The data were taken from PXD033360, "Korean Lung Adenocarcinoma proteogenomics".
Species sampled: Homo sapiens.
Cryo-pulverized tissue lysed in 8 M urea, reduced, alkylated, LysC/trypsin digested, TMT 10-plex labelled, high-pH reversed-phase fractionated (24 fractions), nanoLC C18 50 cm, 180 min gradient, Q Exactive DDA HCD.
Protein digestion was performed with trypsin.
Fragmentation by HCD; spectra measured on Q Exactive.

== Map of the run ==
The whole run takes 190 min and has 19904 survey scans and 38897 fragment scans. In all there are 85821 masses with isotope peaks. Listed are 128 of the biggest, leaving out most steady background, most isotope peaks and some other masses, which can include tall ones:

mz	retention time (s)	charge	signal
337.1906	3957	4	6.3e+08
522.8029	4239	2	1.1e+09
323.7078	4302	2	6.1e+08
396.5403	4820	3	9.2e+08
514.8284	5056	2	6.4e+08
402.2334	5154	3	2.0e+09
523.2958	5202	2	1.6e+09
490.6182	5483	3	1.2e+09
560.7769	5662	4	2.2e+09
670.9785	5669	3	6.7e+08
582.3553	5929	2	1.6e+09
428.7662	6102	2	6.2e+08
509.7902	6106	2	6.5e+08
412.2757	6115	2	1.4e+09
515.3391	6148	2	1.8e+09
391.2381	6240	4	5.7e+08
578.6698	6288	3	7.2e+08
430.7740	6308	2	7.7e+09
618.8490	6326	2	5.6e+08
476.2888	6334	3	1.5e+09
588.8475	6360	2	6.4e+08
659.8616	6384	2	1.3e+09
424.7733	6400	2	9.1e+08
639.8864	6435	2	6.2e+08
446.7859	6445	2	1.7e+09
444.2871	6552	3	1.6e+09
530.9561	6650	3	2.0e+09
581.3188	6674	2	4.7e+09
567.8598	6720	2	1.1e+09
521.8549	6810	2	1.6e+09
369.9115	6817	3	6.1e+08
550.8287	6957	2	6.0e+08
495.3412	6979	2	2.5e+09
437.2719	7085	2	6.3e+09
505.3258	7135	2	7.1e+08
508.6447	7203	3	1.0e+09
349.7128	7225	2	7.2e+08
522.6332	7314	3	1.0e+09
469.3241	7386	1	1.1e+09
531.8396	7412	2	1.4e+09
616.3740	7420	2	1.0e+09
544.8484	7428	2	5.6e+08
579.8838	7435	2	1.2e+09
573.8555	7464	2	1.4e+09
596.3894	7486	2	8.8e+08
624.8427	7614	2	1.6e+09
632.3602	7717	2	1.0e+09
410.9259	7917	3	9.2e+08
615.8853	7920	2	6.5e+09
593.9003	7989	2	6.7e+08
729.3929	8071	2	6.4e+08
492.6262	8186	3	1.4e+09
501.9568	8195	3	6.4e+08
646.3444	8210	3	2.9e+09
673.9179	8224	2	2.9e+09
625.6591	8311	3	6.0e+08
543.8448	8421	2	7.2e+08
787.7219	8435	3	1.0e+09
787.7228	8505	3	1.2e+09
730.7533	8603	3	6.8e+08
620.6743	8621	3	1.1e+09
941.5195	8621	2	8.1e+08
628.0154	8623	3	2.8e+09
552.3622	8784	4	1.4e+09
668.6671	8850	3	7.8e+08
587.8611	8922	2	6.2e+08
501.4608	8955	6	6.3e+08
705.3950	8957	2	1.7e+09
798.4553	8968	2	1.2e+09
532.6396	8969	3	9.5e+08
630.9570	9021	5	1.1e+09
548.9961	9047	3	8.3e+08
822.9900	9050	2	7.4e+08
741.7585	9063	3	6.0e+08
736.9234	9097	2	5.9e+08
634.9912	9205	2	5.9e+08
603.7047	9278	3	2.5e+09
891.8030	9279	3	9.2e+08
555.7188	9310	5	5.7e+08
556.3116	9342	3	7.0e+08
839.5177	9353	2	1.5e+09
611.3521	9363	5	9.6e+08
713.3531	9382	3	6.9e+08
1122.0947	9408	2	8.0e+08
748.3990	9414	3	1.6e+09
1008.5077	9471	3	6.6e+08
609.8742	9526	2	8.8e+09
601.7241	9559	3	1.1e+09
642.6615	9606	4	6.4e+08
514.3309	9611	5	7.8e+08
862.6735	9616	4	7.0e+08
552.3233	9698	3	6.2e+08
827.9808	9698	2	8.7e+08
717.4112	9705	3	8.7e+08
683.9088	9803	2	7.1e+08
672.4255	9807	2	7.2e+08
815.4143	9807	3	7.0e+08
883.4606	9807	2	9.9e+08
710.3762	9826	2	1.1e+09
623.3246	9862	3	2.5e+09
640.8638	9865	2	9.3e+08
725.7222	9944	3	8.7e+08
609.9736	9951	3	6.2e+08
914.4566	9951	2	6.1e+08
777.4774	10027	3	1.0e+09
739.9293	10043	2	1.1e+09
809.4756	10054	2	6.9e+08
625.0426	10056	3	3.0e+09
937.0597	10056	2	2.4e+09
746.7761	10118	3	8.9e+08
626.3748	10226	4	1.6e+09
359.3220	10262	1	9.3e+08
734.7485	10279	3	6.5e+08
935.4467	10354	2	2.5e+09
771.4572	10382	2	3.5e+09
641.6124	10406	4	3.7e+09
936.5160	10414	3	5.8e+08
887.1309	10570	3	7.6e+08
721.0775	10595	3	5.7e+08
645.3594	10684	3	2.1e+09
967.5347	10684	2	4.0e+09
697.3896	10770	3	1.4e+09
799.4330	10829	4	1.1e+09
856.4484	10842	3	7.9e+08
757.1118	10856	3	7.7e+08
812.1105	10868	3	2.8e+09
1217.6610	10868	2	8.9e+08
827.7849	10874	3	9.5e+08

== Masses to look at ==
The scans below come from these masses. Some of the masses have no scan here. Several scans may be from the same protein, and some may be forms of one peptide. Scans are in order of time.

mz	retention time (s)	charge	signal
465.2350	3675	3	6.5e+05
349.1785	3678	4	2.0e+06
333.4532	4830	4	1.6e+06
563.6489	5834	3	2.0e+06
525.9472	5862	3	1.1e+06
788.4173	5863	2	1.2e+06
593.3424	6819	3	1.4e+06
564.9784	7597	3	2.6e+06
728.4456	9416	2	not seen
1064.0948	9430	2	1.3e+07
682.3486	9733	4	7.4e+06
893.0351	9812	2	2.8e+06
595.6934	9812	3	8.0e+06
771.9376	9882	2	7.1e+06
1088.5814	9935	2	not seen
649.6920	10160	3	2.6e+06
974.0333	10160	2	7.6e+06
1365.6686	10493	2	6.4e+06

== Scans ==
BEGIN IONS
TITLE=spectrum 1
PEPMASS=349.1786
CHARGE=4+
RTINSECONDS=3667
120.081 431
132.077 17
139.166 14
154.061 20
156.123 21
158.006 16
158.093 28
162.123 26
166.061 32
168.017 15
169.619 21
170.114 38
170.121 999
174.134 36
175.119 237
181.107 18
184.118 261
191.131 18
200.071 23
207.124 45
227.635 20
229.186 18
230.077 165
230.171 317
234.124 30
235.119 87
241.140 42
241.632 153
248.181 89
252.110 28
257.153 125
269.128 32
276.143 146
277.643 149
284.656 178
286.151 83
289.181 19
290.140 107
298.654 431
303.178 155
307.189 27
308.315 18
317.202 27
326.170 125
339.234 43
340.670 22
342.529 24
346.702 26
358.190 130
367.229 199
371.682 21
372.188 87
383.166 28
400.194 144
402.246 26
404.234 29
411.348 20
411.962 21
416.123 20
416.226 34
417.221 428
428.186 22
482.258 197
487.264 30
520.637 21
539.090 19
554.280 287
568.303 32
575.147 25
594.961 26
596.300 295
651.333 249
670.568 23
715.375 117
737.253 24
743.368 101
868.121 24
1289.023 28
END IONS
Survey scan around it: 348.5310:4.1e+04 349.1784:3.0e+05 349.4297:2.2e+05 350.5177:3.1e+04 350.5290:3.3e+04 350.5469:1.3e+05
Peak assignments: 175.119: y1 +R, 303.178: y2 +Q, 417.221: y3 +N, 554.280: y4 +H, 277.643: y4++, 651.333: y5 +P, 326.170: y5++, 367.229: b1 +(tmt)-H, 184.118: b1++, 482.258: b2 +D, 241.632: b2++, 596.300: b3 +N, 298.654: b3++, 743.368: b4 +F, 372.188: b4++, 158.093: y1-NH3, 286.151: y2-NH3, 400.194: y3-NH3, 269.128: y4-NH3++, 290.140: b3-NH3++, 339.234: a1, 568.303: a3, 715.375: a4, 207.124: int PH-CO, 230.077: int DN, 235.119: int PH, 252.110: int HN, 120.081: immonium F, 230.171: cleaved tag
Possible sequences:
  (tmt)-HDNFPHNQR, very strong, 99%
Source protein: Translin-associated protein X (TSNAX, Q99598)

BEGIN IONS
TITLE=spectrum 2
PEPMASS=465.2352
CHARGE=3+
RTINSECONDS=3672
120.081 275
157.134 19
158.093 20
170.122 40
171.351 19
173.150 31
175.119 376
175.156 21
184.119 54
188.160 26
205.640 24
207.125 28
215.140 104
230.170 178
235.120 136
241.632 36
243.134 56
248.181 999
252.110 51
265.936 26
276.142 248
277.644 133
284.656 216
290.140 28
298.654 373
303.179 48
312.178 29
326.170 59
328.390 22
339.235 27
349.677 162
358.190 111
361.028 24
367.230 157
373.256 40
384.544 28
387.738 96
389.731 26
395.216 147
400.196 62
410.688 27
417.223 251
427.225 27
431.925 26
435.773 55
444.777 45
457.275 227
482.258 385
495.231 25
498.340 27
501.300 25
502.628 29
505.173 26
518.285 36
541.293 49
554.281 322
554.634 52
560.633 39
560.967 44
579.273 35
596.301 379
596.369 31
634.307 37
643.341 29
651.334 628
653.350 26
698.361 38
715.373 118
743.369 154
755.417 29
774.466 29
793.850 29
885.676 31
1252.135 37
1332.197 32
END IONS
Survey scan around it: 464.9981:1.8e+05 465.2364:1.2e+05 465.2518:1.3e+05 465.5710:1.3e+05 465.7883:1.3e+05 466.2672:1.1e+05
Same neutral mass as scan 1, at another charge and at about the same time. Shared peaks include that scan's b4, y1, y2, y3, y4, y4++, y5 and y5++.
Peak assignments: 175.119: y1 +R, 303.179: y2 +Q, 417.223: y3 +N, 554.281: y4 +H, 277.644: y4++, 651.334: y5 +P, 326.170: y5++, 367.230: b1 +(tmt)-H, 184.119: b1++, 482.258: b2 +D, 241.632: b2++, 596.301: b3 +N, 298.654: b3++, 743.369: b4 +F, 158.093: y1-NH3, 400.196: y3-NH3, 634.307: y5-NH3, 579.273: b3-NH3, 290.140: b3-NH3++, 339.235: a1, 715.373: a4, 207.125: int PH-CO, 235.120: int PH, 252.110: int HN, 120.081: immonium F, 230.170: cleaved tag
Possible sequences:
  (tmt)-HDNFPHNQR, very strong, 99%
Source protein: Translin-associated protein X (TSNAX, Q99598)

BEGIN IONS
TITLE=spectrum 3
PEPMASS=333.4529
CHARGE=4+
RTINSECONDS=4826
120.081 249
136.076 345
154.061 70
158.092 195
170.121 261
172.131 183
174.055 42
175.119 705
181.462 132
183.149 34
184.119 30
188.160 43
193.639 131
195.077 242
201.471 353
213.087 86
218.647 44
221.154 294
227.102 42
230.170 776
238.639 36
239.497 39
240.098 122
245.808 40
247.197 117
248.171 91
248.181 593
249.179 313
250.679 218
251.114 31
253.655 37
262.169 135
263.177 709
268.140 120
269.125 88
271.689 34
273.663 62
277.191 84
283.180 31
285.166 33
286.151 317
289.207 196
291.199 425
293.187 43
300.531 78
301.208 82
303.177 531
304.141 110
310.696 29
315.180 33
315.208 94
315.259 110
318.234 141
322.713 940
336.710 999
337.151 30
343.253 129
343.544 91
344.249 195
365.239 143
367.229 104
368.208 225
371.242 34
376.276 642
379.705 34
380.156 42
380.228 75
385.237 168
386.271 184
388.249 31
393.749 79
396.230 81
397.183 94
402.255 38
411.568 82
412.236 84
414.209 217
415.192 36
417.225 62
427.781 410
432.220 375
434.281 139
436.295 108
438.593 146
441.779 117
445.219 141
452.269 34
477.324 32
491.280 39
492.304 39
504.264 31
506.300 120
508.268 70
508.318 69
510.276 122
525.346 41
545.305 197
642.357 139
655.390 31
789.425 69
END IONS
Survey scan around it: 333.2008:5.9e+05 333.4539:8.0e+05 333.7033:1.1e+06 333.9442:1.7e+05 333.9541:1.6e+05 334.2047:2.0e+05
Peak assignments: 175.119: y1 +R, 303.177: y2 +Q, 432.220: y3 +E, 545.305: y4 +L, 642.357: y5 +P, 789.425: y6 +F, 386.271: b1 +(tmt)-R, 193.639: b1++, 271.689: b2++ +R, 181.462: b2+++, 393.749: b4++ +FP, 300.531: b5+++ +L, 343.544: b6+++ +E, 158.092: y1-NH3, 285.166: y2-H2O, 286.151: y2-NH3, 414.209: y3-H2O, 415.192: y3-NH3, 525.346: b2-NH3, 263.177: b2-NH3++, 336.710: b3-NH3++, 385.237: b4-NH3++, 441.779: b5-NH3++, 506.300: b6-NH3++, 120.081: immonium F, 230.170: cleaved tag
Possible sequences:
  (tmt)-RRFPLEQR, very strong, 99%
Source protein: Mitochondrial disaggregase (CLPB, Q9H078)

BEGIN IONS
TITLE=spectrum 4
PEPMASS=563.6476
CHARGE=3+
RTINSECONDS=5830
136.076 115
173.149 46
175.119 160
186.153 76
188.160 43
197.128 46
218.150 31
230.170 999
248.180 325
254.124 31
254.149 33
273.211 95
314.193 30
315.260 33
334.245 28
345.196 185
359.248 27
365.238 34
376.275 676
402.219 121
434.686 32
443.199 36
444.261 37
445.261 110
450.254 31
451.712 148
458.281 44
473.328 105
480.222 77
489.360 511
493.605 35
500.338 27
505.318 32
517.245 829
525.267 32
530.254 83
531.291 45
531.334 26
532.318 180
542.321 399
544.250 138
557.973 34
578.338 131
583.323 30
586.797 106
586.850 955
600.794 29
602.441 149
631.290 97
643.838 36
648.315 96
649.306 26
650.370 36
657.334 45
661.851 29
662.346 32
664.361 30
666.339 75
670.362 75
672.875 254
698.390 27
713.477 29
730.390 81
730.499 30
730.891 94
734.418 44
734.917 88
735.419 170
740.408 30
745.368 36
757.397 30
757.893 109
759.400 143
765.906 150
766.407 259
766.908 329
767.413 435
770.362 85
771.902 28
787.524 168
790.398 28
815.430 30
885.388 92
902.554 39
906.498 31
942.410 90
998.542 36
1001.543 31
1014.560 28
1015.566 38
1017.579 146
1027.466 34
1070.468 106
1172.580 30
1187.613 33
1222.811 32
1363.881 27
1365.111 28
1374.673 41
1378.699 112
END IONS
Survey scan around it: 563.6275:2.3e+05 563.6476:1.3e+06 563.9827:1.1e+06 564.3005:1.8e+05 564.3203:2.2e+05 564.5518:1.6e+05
Peak assignments: 376.275: y1 +K(tmt), 489.360: y2 +I, 602.441: y3 +I, 730.499: y4 +Q, 787.524: y5 +G, 902.554: y6 +D, 586.850: y8++ +NR, 672.875: y10++ +GD, 345.196: b1 +(tmt)-D, 402.219: b2 +G, 517.245: b3 +D, 631.290: b4 +N, 451.712: b6++ +RD, 480.222: b7++ +G, 544.250: b8++ +Q, 600.794: b9++ +I, 657.334: b10++ +I, 359.248: y1-NH3, 713.477: y4-NH3, 578.338: y8-NH3++, 664.361: y10-NH3++, 770.362: b5-NH3, 885.388: b6-NH3, 443.199: b6-NH3++, 942.410: b7-NH3, 1070.468: b8-NH3, 557.973: precursor-NH3+++, 230.170: cleaved tag
Possible sequences:
  (tmt)-DGDNRDGQIIK(tmt), very strong, 99%
Source protein: Inactive serine protease PAMR1 (PAMR1, Q6UXH9)

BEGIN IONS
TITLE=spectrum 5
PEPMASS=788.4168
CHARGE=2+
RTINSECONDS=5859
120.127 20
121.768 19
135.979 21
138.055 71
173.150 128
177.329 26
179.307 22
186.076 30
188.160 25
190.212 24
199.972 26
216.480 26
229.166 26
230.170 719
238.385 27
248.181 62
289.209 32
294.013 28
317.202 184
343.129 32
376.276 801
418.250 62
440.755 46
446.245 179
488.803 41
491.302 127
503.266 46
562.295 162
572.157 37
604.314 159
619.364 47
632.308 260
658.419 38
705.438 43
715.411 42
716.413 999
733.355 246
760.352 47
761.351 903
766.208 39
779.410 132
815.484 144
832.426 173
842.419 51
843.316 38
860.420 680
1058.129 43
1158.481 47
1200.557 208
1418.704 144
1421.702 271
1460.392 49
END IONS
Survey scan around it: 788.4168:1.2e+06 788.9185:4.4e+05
Peak assignments: 376.276: y1 +K(tmt), 491.302: y2 +D, 619.364: y3 +Q, 716.413: y4 +P, 815.484: y5 +V, 317.202: b1 +(tmt)-S, 446.245: b2 +E, 503.266: b3 +G, 632.308: b4 +E, 761.351: b5 +E, 860.420: b6 +V, 1200.557: b9 +PQD, 289.209: a1, 418.250: a2, 604.314: a4, 733.355: a5, 832.426: a6, 779.410: precursor-H2O++, 230.170: cleaved tag
Possible sequences:
  (tmt)-SEGEEVPQDK(tmt), very strong, 99%
Source protein: Apoptosis-inducing factor 1, mitochondrial (AIFM1, O95831)

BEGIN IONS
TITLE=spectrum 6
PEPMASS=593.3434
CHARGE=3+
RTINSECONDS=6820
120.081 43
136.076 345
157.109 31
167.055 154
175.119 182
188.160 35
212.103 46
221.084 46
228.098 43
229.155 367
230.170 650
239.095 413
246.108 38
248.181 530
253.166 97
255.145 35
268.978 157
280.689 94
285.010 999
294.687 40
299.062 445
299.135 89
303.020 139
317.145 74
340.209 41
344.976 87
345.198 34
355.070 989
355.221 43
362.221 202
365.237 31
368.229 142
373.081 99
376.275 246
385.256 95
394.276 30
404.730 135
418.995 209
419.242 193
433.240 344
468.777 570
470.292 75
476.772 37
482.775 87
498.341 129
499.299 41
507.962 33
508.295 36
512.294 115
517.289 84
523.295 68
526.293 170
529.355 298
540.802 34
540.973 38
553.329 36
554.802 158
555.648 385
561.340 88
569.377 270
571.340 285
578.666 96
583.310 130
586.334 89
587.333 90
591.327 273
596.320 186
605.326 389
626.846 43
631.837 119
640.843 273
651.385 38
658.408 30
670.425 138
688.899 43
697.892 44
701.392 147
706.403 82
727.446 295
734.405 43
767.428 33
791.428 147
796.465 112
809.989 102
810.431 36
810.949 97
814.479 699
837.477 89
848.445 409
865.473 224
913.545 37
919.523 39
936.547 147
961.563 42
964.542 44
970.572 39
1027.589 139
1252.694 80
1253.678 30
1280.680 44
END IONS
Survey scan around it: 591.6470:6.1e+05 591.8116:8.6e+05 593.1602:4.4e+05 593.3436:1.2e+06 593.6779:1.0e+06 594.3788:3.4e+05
Peak assignments: 229.155: y2 +PI, 385.256: y3 +R, 498.341: y4 +I, 569.377: y5 +A, 670.425: y6 +T, 727.446: y7 +G, 814.479: y8 +S, 913.545: y9 +V, 970.572: y10 +G, 1027.589: y11 +G, 294.687: b3++ +(tmt)-RTT, 404.730: b5++ +YG, 865.473: b6 +G, 433.240: b6++, 964.542: b7 +V, 482.775: b7++, 526.293: b8++ +S, 554.802: b9++ +G, 605.326: b10++ +T, 1280.680: b11 +A, 640.843: b11++, 368.229: y3-NH3, 355.221: y7-H2O++, 796.465: y8-H2O, 470.292: b2-NH3, 571.340: b3-NH3, 734.405: b4-NH3, 791.428: b5-NH3, 848.445: b6-NH3, 517.289: b8-H2O++, 596.320: b10-H2O++, 631.837: b11-H2O++, 837.477: a6, 936.547: a7, 1252.694: a11, 587.333: precursor-H2O+++, 228.098: int SGT-H2O, 246.108: int SGT, 317.145: int SGTA, 136.076: immonium Y, 230.170: cleaved tag
Possible sequences:
  (tmt)-RTTYGGVSGTAIRPI, very strong, 99%
Source protein: Dihydropyrimidine dehydrogenase [NADP(+)] (DPYD, Q12882)

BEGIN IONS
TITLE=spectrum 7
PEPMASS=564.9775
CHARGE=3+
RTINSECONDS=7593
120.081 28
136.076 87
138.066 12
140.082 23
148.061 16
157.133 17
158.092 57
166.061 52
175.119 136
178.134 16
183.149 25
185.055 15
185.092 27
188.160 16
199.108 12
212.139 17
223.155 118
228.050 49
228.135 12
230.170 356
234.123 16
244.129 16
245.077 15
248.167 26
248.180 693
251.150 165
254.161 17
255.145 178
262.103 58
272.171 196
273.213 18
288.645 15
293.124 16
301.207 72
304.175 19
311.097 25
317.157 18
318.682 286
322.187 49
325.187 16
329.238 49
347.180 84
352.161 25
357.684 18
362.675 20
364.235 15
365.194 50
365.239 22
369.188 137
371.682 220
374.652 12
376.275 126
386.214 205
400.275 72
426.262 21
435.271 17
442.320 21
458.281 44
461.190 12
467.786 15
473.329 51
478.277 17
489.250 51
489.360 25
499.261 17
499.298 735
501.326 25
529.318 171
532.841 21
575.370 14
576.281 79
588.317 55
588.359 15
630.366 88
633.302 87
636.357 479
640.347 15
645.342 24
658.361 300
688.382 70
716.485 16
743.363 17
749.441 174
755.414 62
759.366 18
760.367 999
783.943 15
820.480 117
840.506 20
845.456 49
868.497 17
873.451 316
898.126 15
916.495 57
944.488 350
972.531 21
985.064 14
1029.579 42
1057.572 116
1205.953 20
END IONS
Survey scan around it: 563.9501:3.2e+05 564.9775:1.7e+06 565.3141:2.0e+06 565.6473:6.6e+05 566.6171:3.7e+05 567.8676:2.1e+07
Peak assignments: 175.119: y1 +R, 272.171: y2 +P, 386.214: y3 +N, 499.298: y4 +I, 636.357: y5 +H, 318.682: y5++, 749.441: y6 +L, 820.480: y7 +A, 329.238: b1 +(tmt)-V, 588.317: b4 +GS(fo)S, 645.342: b5 +G, 760.367: b6 +D, 873.451: b7 +I, 944.488: b8 +A, 1057.572: b9 +L, 158.092: y1-NH3, 254.161: y2-H2O, 255.145: y2-NH3, 369.188: y3-NH3, 845.456: a7, 916.495: a8, 1029.579: a9, 223.155: int LH-CO, 228.135: int IN, 251.150: int LH, 322.187: int ALH, 325.187: int INP, 364.235: int LHI, 365.194: int HIN, 435.271: int IALH, 478.277: int LHIN, 230.170: cleaved tag
Possible sequences:
  (tmt)-VGS(fo)SGDIALHINPR, weak, 50%
  (tmt)-VGSS(fo)GDIALHINPR, weak, 40%
Localization is not certain.
Source protein: Galectin-4 (LGALS4, P56470)

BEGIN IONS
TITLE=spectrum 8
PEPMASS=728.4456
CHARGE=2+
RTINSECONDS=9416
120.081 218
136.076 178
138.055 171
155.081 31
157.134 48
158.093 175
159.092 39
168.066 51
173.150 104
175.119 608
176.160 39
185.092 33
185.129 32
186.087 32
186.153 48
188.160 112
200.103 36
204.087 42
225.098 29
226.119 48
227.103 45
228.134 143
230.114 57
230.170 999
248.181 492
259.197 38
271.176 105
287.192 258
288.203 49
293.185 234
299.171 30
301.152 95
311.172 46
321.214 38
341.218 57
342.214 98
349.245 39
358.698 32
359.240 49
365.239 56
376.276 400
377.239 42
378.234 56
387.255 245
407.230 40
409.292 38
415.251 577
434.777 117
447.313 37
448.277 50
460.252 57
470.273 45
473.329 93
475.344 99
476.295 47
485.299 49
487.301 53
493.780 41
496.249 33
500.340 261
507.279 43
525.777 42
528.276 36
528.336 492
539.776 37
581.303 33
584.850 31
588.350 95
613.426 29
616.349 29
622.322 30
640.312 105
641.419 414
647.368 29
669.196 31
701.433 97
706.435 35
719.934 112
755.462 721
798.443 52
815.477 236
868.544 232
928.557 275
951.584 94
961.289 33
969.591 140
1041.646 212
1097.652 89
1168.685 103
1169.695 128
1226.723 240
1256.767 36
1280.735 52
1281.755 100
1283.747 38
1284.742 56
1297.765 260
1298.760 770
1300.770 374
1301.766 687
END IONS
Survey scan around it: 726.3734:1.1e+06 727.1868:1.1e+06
Peak assignments: 175.119: y1 +R, 288.203: y2 +L, 359.240: y3 +A, 487.301: y4 +Q, 588.350: y5 +T, 701.433: y6 +L, 815.477: y7 +N, 928.557: y8 +L, 1041.646: y9 +I, 1169.695: y10 +Q, 287.192: b1 +(tmt)-G, 415.251: b2 +Q, 528.336: b3 +I, 641.419: b4 +L, 755.462: b5 +N, 868.544: b6 +L, 969.591: b7 +T, 1097.652: b8 +Q, 1168.685: b9 +A, 158.093: y1-NH3, 271.176: y2-NH3, 342.214: y3-NH3, 470.273: y4-NH3, 798.443: y7-NH3, 951.584: b7-H2O, 259.197: a1, 387.255: a2, 500.340: a3, 613.426: a4, 719.934: precursor-NH3++, 157.134: int AL-CO, 185.129: int AL, 200.103: int QA, 228.134: int LN, 230.114: int TQ, 301.152: int TQA, 341.218: int ILN, 230.170: cleaved tag
Possible sequences:
  (tmt)-GQILNLTQALR, very strong, 99%
Source protein: Phosphatidylinositol 4-kinase type 2-beta (PI4K2B, Q8TCG2)

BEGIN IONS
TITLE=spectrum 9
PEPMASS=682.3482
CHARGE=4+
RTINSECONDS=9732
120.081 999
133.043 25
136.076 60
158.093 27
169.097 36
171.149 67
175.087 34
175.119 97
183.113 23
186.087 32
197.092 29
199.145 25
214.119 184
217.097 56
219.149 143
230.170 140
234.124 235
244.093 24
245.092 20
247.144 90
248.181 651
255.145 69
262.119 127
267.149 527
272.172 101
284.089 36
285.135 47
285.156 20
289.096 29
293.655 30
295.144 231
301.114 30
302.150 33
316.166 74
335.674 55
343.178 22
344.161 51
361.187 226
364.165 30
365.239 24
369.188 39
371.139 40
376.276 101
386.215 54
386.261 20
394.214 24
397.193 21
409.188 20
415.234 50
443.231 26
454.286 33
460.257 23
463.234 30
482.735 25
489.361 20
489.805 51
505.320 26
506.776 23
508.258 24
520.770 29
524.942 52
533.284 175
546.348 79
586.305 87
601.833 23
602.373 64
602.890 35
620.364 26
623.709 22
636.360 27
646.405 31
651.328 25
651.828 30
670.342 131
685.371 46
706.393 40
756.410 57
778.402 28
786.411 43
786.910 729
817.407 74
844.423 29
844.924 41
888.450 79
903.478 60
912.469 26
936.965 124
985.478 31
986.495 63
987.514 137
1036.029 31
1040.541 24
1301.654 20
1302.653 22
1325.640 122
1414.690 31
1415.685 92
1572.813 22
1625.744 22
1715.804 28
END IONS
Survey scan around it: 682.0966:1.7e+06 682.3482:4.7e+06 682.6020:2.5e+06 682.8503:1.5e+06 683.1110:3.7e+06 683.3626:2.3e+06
Peak assignments: 175.119: y1 +R, 272.172: y2 +P, 386.215: y3 +N, 533.284: y4 +F, 670.342: y5 +H, 335.674: y5++, 817.407: y6 +F, 888.450: y7 +A, 987.514: y8 +V, 397.193: y10+++ +SD, 158.093: y1-NH3, 255.145: y2-NH3, 369.188: y3-NH3, 1325.640: y12-H2O, 1625.744: y15-H2O, 285.156: int VGQ, 301.114: int GQD, 361.187: int FVN, 460.257: int VNFV, 508.258: int FVNF, 120.081: immonium F, 230.170: cleaved tag
Possible sequences:
  (tmt)-FFVNFVVGQDPGSDVAFHFNPR with an M+1 precursor, moderate, 80%
  (tmt)-FFVN(deam)FVVGQDPGSDVAFHFNPR, very weak, 5%
The extra dalton could be deamidation or an isotope peak.
Source protein: Galectin-4 (LGALS4, P56470)

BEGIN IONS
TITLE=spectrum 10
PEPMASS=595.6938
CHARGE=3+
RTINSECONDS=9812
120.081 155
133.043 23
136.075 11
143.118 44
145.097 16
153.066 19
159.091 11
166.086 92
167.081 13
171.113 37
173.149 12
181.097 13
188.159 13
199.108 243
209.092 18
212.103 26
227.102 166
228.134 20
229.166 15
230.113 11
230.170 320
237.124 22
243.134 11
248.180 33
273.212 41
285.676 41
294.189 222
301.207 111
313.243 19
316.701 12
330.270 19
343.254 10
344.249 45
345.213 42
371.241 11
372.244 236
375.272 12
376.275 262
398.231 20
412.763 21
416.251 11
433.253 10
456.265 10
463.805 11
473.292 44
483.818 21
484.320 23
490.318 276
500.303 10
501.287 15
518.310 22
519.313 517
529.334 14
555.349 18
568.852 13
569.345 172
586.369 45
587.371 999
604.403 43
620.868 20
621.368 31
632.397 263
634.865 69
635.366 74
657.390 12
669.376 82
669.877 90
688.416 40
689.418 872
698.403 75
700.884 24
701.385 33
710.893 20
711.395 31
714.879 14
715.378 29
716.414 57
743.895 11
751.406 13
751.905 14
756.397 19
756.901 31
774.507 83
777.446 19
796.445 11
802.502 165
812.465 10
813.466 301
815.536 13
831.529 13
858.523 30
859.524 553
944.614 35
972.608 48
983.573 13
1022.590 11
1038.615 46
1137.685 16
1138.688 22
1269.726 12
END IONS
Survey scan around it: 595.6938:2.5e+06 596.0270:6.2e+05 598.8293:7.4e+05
Peak assignments: 376.275: y1 +K(tmt), 490.318: y2 +N, 587.371: y3 +P, 294.189: y3++, 716.414: y4 +E, 813.466: y5 +P, 983.573: y7 +GL, 301.207: b1 +(tmt)-A, 372.244: b2 +A, 519.313: b3 +F, 632.397: b4 +I, 689.418: b5 +G, 802.502: b6 +I, 859.524: b7 +G, 972.608: b8 +L, 473.292: y2-NH3, 285.676: y3-NH3++, 698.403: y4-H2O, 796.445: y5-NH3, 398.231: y5-H2O++, 273.212: a1, 344.249: a2, 604.403: a4, 774.507: a6, 831.529: a7, 944.614: a8, 143.118: int IG-CO, 171.113: int IG, 199.108: int PE-CO, 209.092: int PE-H2O, 212.103: int PN, 227.102: int PE, 228.134: int GIG, 120.081: immonium F, 230.170: cleaved tag
Possible sequences:
  (tmt)-AAFIGIGLPEPNK(tmt), very strong, 99%
Source protein: Dihydropyrimidine dehydrogenase [NADP(+)] (DPYD, Q12882)

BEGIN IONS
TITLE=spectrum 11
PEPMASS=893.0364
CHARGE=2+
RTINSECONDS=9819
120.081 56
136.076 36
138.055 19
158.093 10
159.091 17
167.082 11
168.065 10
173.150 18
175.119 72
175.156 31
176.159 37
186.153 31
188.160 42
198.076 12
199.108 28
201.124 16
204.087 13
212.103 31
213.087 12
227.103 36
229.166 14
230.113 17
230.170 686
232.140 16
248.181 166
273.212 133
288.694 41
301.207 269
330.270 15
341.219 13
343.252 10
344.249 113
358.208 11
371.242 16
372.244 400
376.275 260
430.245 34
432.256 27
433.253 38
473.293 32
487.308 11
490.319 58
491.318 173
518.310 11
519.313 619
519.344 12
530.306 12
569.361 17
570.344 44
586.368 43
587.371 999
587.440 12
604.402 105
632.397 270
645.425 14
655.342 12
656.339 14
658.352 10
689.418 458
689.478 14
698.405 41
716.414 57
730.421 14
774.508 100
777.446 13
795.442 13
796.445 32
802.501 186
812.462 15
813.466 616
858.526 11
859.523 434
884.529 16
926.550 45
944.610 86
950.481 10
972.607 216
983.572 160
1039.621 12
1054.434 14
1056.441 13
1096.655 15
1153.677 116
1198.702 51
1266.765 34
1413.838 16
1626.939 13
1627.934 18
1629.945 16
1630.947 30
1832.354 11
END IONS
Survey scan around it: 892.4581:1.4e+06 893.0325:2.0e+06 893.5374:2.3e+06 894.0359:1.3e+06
Same neutral mass as scan 10, at another charge and at about the same time. The peaks in common include that scan's b7, b8, y1, y2, y3, y4, y5 and y7.
Peak assignments: 376.275: y1 +K(tmt), 490.319: y2 +N, 587.371: y3 +P, 716.414: y4 +E, 813.466: y5 +P, 926.550: y6 +L, 983.572: y7 +G, 1096.655: y8 +I, 1153.677: y9 +G, 1266.765: y10 +I, 1413.838: y11 +F, 301.207: b1 +(tmt)-A, 372.244: b2 +A, 519.313: b3 +F, 632.397: b4 +I, 689.418: b5 +G, 802.501: b6 +I, 859.523: b7 +G, 972.607: b8 +L, 1198.702: b10 +PE, 473.293: y2-NH3, 569.361: y3-H2O, 570.344: y3-NH3, 698.405: y4-H2O, 796.445: y5-NH3, 273.212: a1, 344.249: a2, 491.318: a3, 604.402: a4, 774.508: a6, 944.610: a8, 884.529: precursor-NH3++, 199.108: int PE-CO, 212.103: int PN, 227.103: int PE, 341.219: int IGIG, 120.081: immonium F, 230.170: cleaved tag
Possible sequences:
  (tmt)-AAFIGIGLPEPNK(tmt), very strong, 99%
Source protein: Dihydropyrimidine dehydrogenase [NADP(+)] (DPYD, Q12882)

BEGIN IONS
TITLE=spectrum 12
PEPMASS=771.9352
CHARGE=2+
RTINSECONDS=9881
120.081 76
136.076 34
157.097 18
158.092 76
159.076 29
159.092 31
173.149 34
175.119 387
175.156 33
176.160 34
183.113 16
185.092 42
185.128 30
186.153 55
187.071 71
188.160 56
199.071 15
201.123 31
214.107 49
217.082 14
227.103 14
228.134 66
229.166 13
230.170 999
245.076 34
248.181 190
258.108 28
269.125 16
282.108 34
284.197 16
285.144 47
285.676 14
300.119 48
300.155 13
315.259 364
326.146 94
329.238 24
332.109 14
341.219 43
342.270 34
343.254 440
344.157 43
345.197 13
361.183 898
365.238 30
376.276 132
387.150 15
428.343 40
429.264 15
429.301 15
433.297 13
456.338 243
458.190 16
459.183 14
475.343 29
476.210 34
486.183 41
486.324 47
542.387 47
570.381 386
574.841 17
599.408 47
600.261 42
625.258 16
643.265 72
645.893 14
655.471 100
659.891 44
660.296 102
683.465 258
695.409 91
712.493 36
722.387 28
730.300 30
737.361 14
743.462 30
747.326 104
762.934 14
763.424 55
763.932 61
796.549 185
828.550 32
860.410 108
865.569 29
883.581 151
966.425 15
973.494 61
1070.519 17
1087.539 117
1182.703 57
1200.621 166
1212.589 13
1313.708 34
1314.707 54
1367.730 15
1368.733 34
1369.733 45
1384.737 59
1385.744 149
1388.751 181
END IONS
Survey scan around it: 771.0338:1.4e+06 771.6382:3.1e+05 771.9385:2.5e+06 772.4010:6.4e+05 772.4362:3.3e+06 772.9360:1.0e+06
Peak assignments: 175.119: y1 +R, 361.183: y3 +GE, 476.210: y4 +D, 660.296: y6 +PS, 747.326: y7 +S, 860.410: y8 +L, 973.494: y9 +L, 1087.539: y10 +N, 1200.621: y11 +L, 343.254: b1 +(tmt)-I, 456.338: b2 +L, 570.381: b3 +N, 683.465: b4 +L, 796.549: b5 +L, 883.581: b6 +S, 1182.703: b9 +PSD, 158.092: y1-NH3, 344.157: y3-NH3, 459.183: y4-NH3, 643.265: y6-NH3, 730.300: y7-NH3, 1070.519: y10-NH3, 865.569: b6-H2O, 315.259: a1, 428.343: a2, 542.387: a3, 655.471: a4, 762.934: precursor-H2O++, 763.424: precursor-NH3++, 157.097: int SP-CO, 159.076: int GE-CO, 183.113: int LS-H2O, 185.092: int SP, 187.071: int GE, 201.123: int LS, 228.134: int LN, 282.108: int PSD-H2O, 300.119: int PSD, 341.219: int LNL, 387.150: int SPSD, 486.183: int PSDGE, 230.170: cleaved tag, 763.932: precursor-NH3++ iso1
Possible sequences:
  (tmt)-ILNLLSPSDGER, very strong, 99%
Source protein: General transcription factor 3C polypeptide 3 (GTF3C3, Q9Y5Q9)

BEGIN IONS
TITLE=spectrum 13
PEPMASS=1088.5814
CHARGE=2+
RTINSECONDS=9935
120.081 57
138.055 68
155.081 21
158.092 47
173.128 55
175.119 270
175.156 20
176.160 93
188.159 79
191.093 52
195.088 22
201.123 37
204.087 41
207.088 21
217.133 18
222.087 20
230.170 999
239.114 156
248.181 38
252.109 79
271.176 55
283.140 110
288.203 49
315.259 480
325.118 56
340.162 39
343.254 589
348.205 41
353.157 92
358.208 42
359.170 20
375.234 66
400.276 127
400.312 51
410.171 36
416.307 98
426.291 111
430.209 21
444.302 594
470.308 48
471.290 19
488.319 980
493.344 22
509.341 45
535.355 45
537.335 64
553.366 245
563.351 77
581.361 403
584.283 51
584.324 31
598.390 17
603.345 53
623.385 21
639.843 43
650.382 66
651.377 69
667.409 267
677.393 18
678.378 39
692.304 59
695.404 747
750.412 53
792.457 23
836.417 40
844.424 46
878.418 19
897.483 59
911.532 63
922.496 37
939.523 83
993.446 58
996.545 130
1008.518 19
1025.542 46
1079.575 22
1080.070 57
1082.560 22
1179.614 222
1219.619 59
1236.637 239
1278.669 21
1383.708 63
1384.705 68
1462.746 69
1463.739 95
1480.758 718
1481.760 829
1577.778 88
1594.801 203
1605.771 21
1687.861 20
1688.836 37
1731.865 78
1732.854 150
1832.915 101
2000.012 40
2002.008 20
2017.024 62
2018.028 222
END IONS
Peak assignments: 175.119: y1 +R, 288.203: y2 +I, 375.234: y3 +S, 488.319: y4 +L, 603.345: y5 +D, 750.412: y6 +F, 897.483: y7 +F, 1025.542: y8 +Q, 1082.560: y9 +G, 1179.614: y10 +P, 1236.637: y11 +G, 1383.708: y12 +F, 1480.758: y13 +P, 1594.801: y14 +N, 1731.865: y15 +H, 1832.915: y16 +T, 343.254: b1 +(tmt)-I, 444.302: b2 +T, 581.361: b3 +H, 695.404: b4 +N, 792.457: b5 +P, 939.523: b6 +F, 996.545: b7 +G, 1278.669: b10 +PGQ, 639.843: b10++, 844.424: b13++ +FFD, 158.092: y1-NH3, 271.176: y2-NH3, 358.208: y3-NH3, 470.308: y4-H2O, 471.290: y4-NH3, 1008.518: y8-NH3, 1219.619: y11-NH3, 1462.746: y13-H2O, 1463.739: y13-NH3, 1577.778: y14-NH3, 426.291: b2-H2O, 563.351: b3-H2O, 677.393: b4-H2O, 678.378: b4-NH3, 922.496: b6-NH3, 315.259: a1, 416.307: a2, 553.366: a3, 667.409: a4, 911.532: a6, 1079.575: precursor-NH3++, 155.081: int GP, 173.128: int LS-CO, 201.123: int LS, 239.114: int TH, 252.109: int HN, 283.140: int PGQ, 340.162: int GPGQ, 353.157: int THN, 359.170: int NPF, 410.171: int FFD, 430.209: int PGQF, 584.283: int PFGPGQ, 692.304: int PGQFFD, 120.081: immonium F, 230.170: cleaved tag, 1080.070: precursor-NH3++ iso1, 1384.705: y12 iso1, 1481.760: y13 iso1
Possible sequences:
  (tmt)-ITHNPFGPGQFFDLSIR with an M+1 precursor, very strong, 99%
Source protein: Galectin-4 (LGALS4, P56470)

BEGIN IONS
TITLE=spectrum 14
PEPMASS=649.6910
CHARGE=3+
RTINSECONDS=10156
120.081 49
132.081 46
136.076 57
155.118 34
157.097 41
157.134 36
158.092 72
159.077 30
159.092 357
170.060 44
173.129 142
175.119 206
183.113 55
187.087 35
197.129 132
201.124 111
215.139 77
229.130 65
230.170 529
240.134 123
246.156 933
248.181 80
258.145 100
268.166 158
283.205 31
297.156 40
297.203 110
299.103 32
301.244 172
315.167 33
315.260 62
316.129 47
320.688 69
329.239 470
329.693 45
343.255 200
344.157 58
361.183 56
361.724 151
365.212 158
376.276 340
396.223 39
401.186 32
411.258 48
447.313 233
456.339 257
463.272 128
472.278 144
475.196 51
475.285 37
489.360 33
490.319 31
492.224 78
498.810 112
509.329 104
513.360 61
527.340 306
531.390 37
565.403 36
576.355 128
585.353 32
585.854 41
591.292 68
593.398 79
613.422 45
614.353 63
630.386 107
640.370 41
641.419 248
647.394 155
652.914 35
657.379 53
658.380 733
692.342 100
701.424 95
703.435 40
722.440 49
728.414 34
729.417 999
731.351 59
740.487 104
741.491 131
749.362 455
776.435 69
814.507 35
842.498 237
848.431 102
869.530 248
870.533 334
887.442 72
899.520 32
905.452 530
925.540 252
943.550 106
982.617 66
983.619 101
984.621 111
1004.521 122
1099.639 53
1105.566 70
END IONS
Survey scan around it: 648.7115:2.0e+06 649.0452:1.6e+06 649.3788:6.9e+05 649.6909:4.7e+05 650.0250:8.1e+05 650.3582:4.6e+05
Peak assignments: 175.119: y1 +R, 246.156: y2 +A, 361.183: y3 +D, 492.224: y4 +M, 591.292: y5 +V, 692.342: y6 +T, 749.362: y7 +G, 848.431: y8 +V, 905.452: y9 +G, 1004.521: y10 +V, 1105.566: y11 +T, 329.239: b1 +(tmt)-V, 527.340: b3 +PT, 658.380: b4 +M, 729.417: b5 +A, 842.498: b6 +L, 943.550: b7 +T, 1099.639: b9 +VG, 158.092: y1-NH3, 229.130: y2-NH3, 344.157: y3-NH3, 475.196: y4-NH3, 731.351: y7-H2O, 887.442: y9-H2O, 509.329: b3-H2O, 640.370: b4-H2O, 925.540: b7-H2O, 301.244: a1, 630.386: a4, 701.424: a5, 814.507: a6, 157.097: int VG, 159.077: int GT, 173.129: int TV-CO, 183.113: int TV-H2O, 197.129: int LT-H2O, 201.124: int TV, 215.139: int LT, 240.134: int TVG-H2O, 258.145: int TVG, 315.167: int GVGT, 401.186: int PTMA, 230.170: cleaved tag
Possible sequences:
  (tmt)-VPTMALTVGVGTVMDAR, very strong, 99%
Source protein: Glucosamine-6-phosphate deaminase 1 (GNPDA1, P46926) (or a close relative)
Likely co-fragmented peptide: (tmt)-LIGQVEIWEAEAK(tmt), charge 3, m/z 648.71; its peaks: 376.276: y1, 447.313: y2, 456.339: b2, 513.360: b3, 576.355: y3, 641.419: b4, 647.394: y4, 740.487: b5, 776.435: y5, 869.530: b6, 982.617: b7

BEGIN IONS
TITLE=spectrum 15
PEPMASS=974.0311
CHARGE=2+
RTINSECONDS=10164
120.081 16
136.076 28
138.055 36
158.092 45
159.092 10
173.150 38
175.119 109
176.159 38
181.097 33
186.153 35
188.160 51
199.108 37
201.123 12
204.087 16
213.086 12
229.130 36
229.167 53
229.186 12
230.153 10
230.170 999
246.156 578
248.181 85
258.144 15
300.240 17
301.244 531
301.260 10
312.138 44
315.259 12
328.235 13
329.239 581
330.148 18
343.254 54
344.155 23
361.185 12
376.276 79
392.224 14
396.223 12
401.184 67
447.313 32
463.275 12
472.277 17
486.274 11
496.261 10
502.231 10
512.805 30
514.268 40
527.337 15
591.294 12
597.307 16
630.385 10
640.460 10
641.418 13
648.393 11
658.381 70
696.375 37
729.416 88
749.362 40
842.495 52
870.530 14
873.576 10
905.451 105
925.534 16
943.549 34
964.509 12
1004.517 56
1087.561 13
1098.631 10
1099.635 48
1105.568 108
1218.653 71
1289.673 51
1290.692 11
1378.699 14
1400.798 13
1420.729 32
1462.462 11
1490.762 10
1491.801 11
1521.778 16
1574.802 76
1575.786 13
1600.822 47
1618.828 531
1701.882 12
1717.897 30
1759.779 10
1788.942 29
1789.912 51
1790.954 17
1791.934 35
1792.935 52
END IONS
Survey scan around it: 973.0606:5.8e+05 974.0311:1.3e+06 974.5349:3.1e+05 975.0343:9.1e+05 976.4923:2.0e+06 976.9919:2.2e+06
The same neutral mass as scan 14, in a different charge state and at about the same time. Recurring here: scan 14's y1, y2, y3, y5, y7, y9, y10 and y11.
Peak assignments: 175.119: y1 +R, 246.156: y2 +A, 361.185: y3 +D, 591.294: y5 +VM, 749.362: y7 +GT, 905.451: y9 +GV, 1004.517: y10 +V, 1105.568: y11 +T, 1218.653: y12 +L, 1420.729: y14 +MA, 1521.778: y15 +T, 1618.828: y16 +P, 329.239: b1 +(tmt)-V, 527.337: b3 +PT, 658.381: b4 +M, 729.416: b5 +A, 842.495: b6 +L, 943.549: b7 +T, 1099.635: b9 +VG, 158.092: y1-NH3, 229.130: y2-NH3, 344.155: y3-NH3, 1087.561: y11-H2O, 1600.822: y16-H2O, 925.534: b7-H2O, 301.244: a1, 630.385: a4, 181.097: int PT-H2O, 199.108: int PT, 201.123: int TV, 258.144: int TVG, 312.138: int PTM-H2O, 330.148: int PTM, 401.184: int PTMA, 514.268: int PTMAL, 230.170: cleaved tag
Possible sequences:
  (tmt)-VPTMALTVGVGTVMDAR, very strong, 99%
Source protein: Glucosamine-6-phosphate deaminase 1 (GNPDA1, P46926) (or a close relative)

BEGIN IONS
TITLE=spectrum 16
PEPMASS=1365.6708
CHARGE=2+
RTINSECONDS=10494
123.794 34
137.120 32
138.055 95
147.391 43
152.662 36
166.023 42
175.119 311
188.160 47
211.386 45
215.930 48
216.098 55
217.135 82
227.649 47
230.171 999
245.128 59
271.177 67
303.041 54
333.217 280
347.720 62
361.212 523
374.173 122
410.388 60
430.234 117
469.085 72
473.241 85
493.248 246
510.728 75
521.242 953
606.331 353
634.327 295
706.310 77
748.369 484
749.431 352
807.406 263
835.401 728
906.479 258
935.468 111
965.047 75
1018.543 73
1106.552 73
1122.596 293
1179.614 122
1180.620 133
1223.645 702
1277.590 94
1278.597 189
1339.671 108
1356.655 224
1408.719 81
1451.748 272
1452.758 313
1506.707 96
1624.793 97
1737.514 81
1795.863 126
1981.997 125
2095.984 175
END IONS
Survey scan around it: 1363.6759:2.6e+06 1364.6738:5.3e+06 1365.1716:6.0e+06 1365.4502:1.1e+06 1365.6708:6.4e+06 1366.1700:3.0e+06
Peak assignments: 175.119: y1 +R, 749.431: y6, 1122.596: y9 +PFE, 1223.645: y10 +T, 1451.748: y12 +ID, 361.212: b1 +(tmt)-M, 521.242: b2 +C(cam), 634.327: b3 +I, 748.369: b4 +N, 835.401: b5 +S, 1277.590: b10, 271.177: y2-NH3, 333.217: a1, 493.248: a2, 606.331: a3, 807.406: a5, 216.098: int SQ, 217.135: int PF-CO, 245.128: int PF, 374.173: int PFE, 473.241: int PFEV, 230.171: cleaved tag, 1278.597: b10 iso1, 1452.758: y12 iso1
Possible sequences:
  (tmt)-MC(cam)INSVGNGDIDTPFEVSQFLR with an M+2 precursor, strong, 90%
Source protein: Translin-associated protein X (TSNAX, Q99598)

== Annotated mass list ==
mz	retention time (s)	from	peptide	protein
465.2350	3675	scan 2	(tmt)-HDNFPHNQR	TSNAX
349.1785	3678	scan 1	(tmt)-HDNFPHNQR	TSNAX
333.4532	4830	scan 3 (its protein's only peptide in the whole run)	(tmt)-RRFPLEQR	CLPB (rests on one peptide)
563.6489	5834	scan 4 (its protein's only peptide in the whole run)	(tmt)-DGDNRDGQIIK(tmt)	PAMR1 (rests on one peptide)
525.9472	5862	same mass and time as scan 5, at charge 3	(tmt)-SEGEEVPQDK(tmt)	AIFM1
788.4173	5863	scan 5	(tmt)-SEGEEVPQDK(tmt)	AIFM1
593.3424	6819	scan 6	(tmt)-RTTYGGVSGTAIRPI	DPYD
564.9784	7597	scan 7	(tmt)-VGS(fo)SGDIALHINPR (site uncertain)	LGALS4
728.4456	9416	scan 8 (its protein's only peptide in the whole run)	(tmt)-GQILNLTQALR	PI4K2B (rests on one peptide)
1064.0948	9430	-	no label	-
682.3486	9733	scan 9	(tmt)-FFVNFVVGQDPGSDVAFHFNPR with an M+1 precursor (uncertain)	LGALS4
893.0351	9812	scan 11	(tmt)-AAFIGIGLPEPNK(tmt)	DPYD
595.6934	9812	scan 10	(tmt)-AAFIGIGLPEPNK(tmt)	DPYD
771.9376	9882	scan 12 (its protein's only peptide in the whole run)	(tmt)-ILNLLSPSDGER	GTF3C3 (rests on one peptide)
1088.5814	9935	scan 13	(tmt)-ITHNPFGPGQFFDLSIR with an M+1 precursor	LGALS4
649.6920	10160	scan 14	(tmt)-VPTMALTVGVGTVMDAR	GNPDA1 (or a close relative)
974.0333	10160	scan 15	(tmt)-VPTMALTVGVGTVMDAR	GNPDA1 (or a close relative)
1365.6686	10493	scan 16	(tmt)-MC(cam)INSVGNGDIDTPFEVSQFLR with an M+2 precursor	TSNAX

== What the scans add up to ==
- Scans 1, 2 and 16: 2 peptides of Translin-associated protein X (TSNAX, Q99598). These scans cover residues 15-23 and 201-222 of its 290 residues.
- Scans 6, 10 and 11: 2 peptides of Dihydropyrimidine dehydrogenase [NADP(+)] (DPYD, Q12882). These scans cover residues 278-290 and 759-773 of its 1025 residues.
- Scans 7, 9 and 13: 3 peptides of Galectin-4 (LGALS4, P56470). These scans cover residues 46-67, 227-240 and 263-279 of its 323 residues.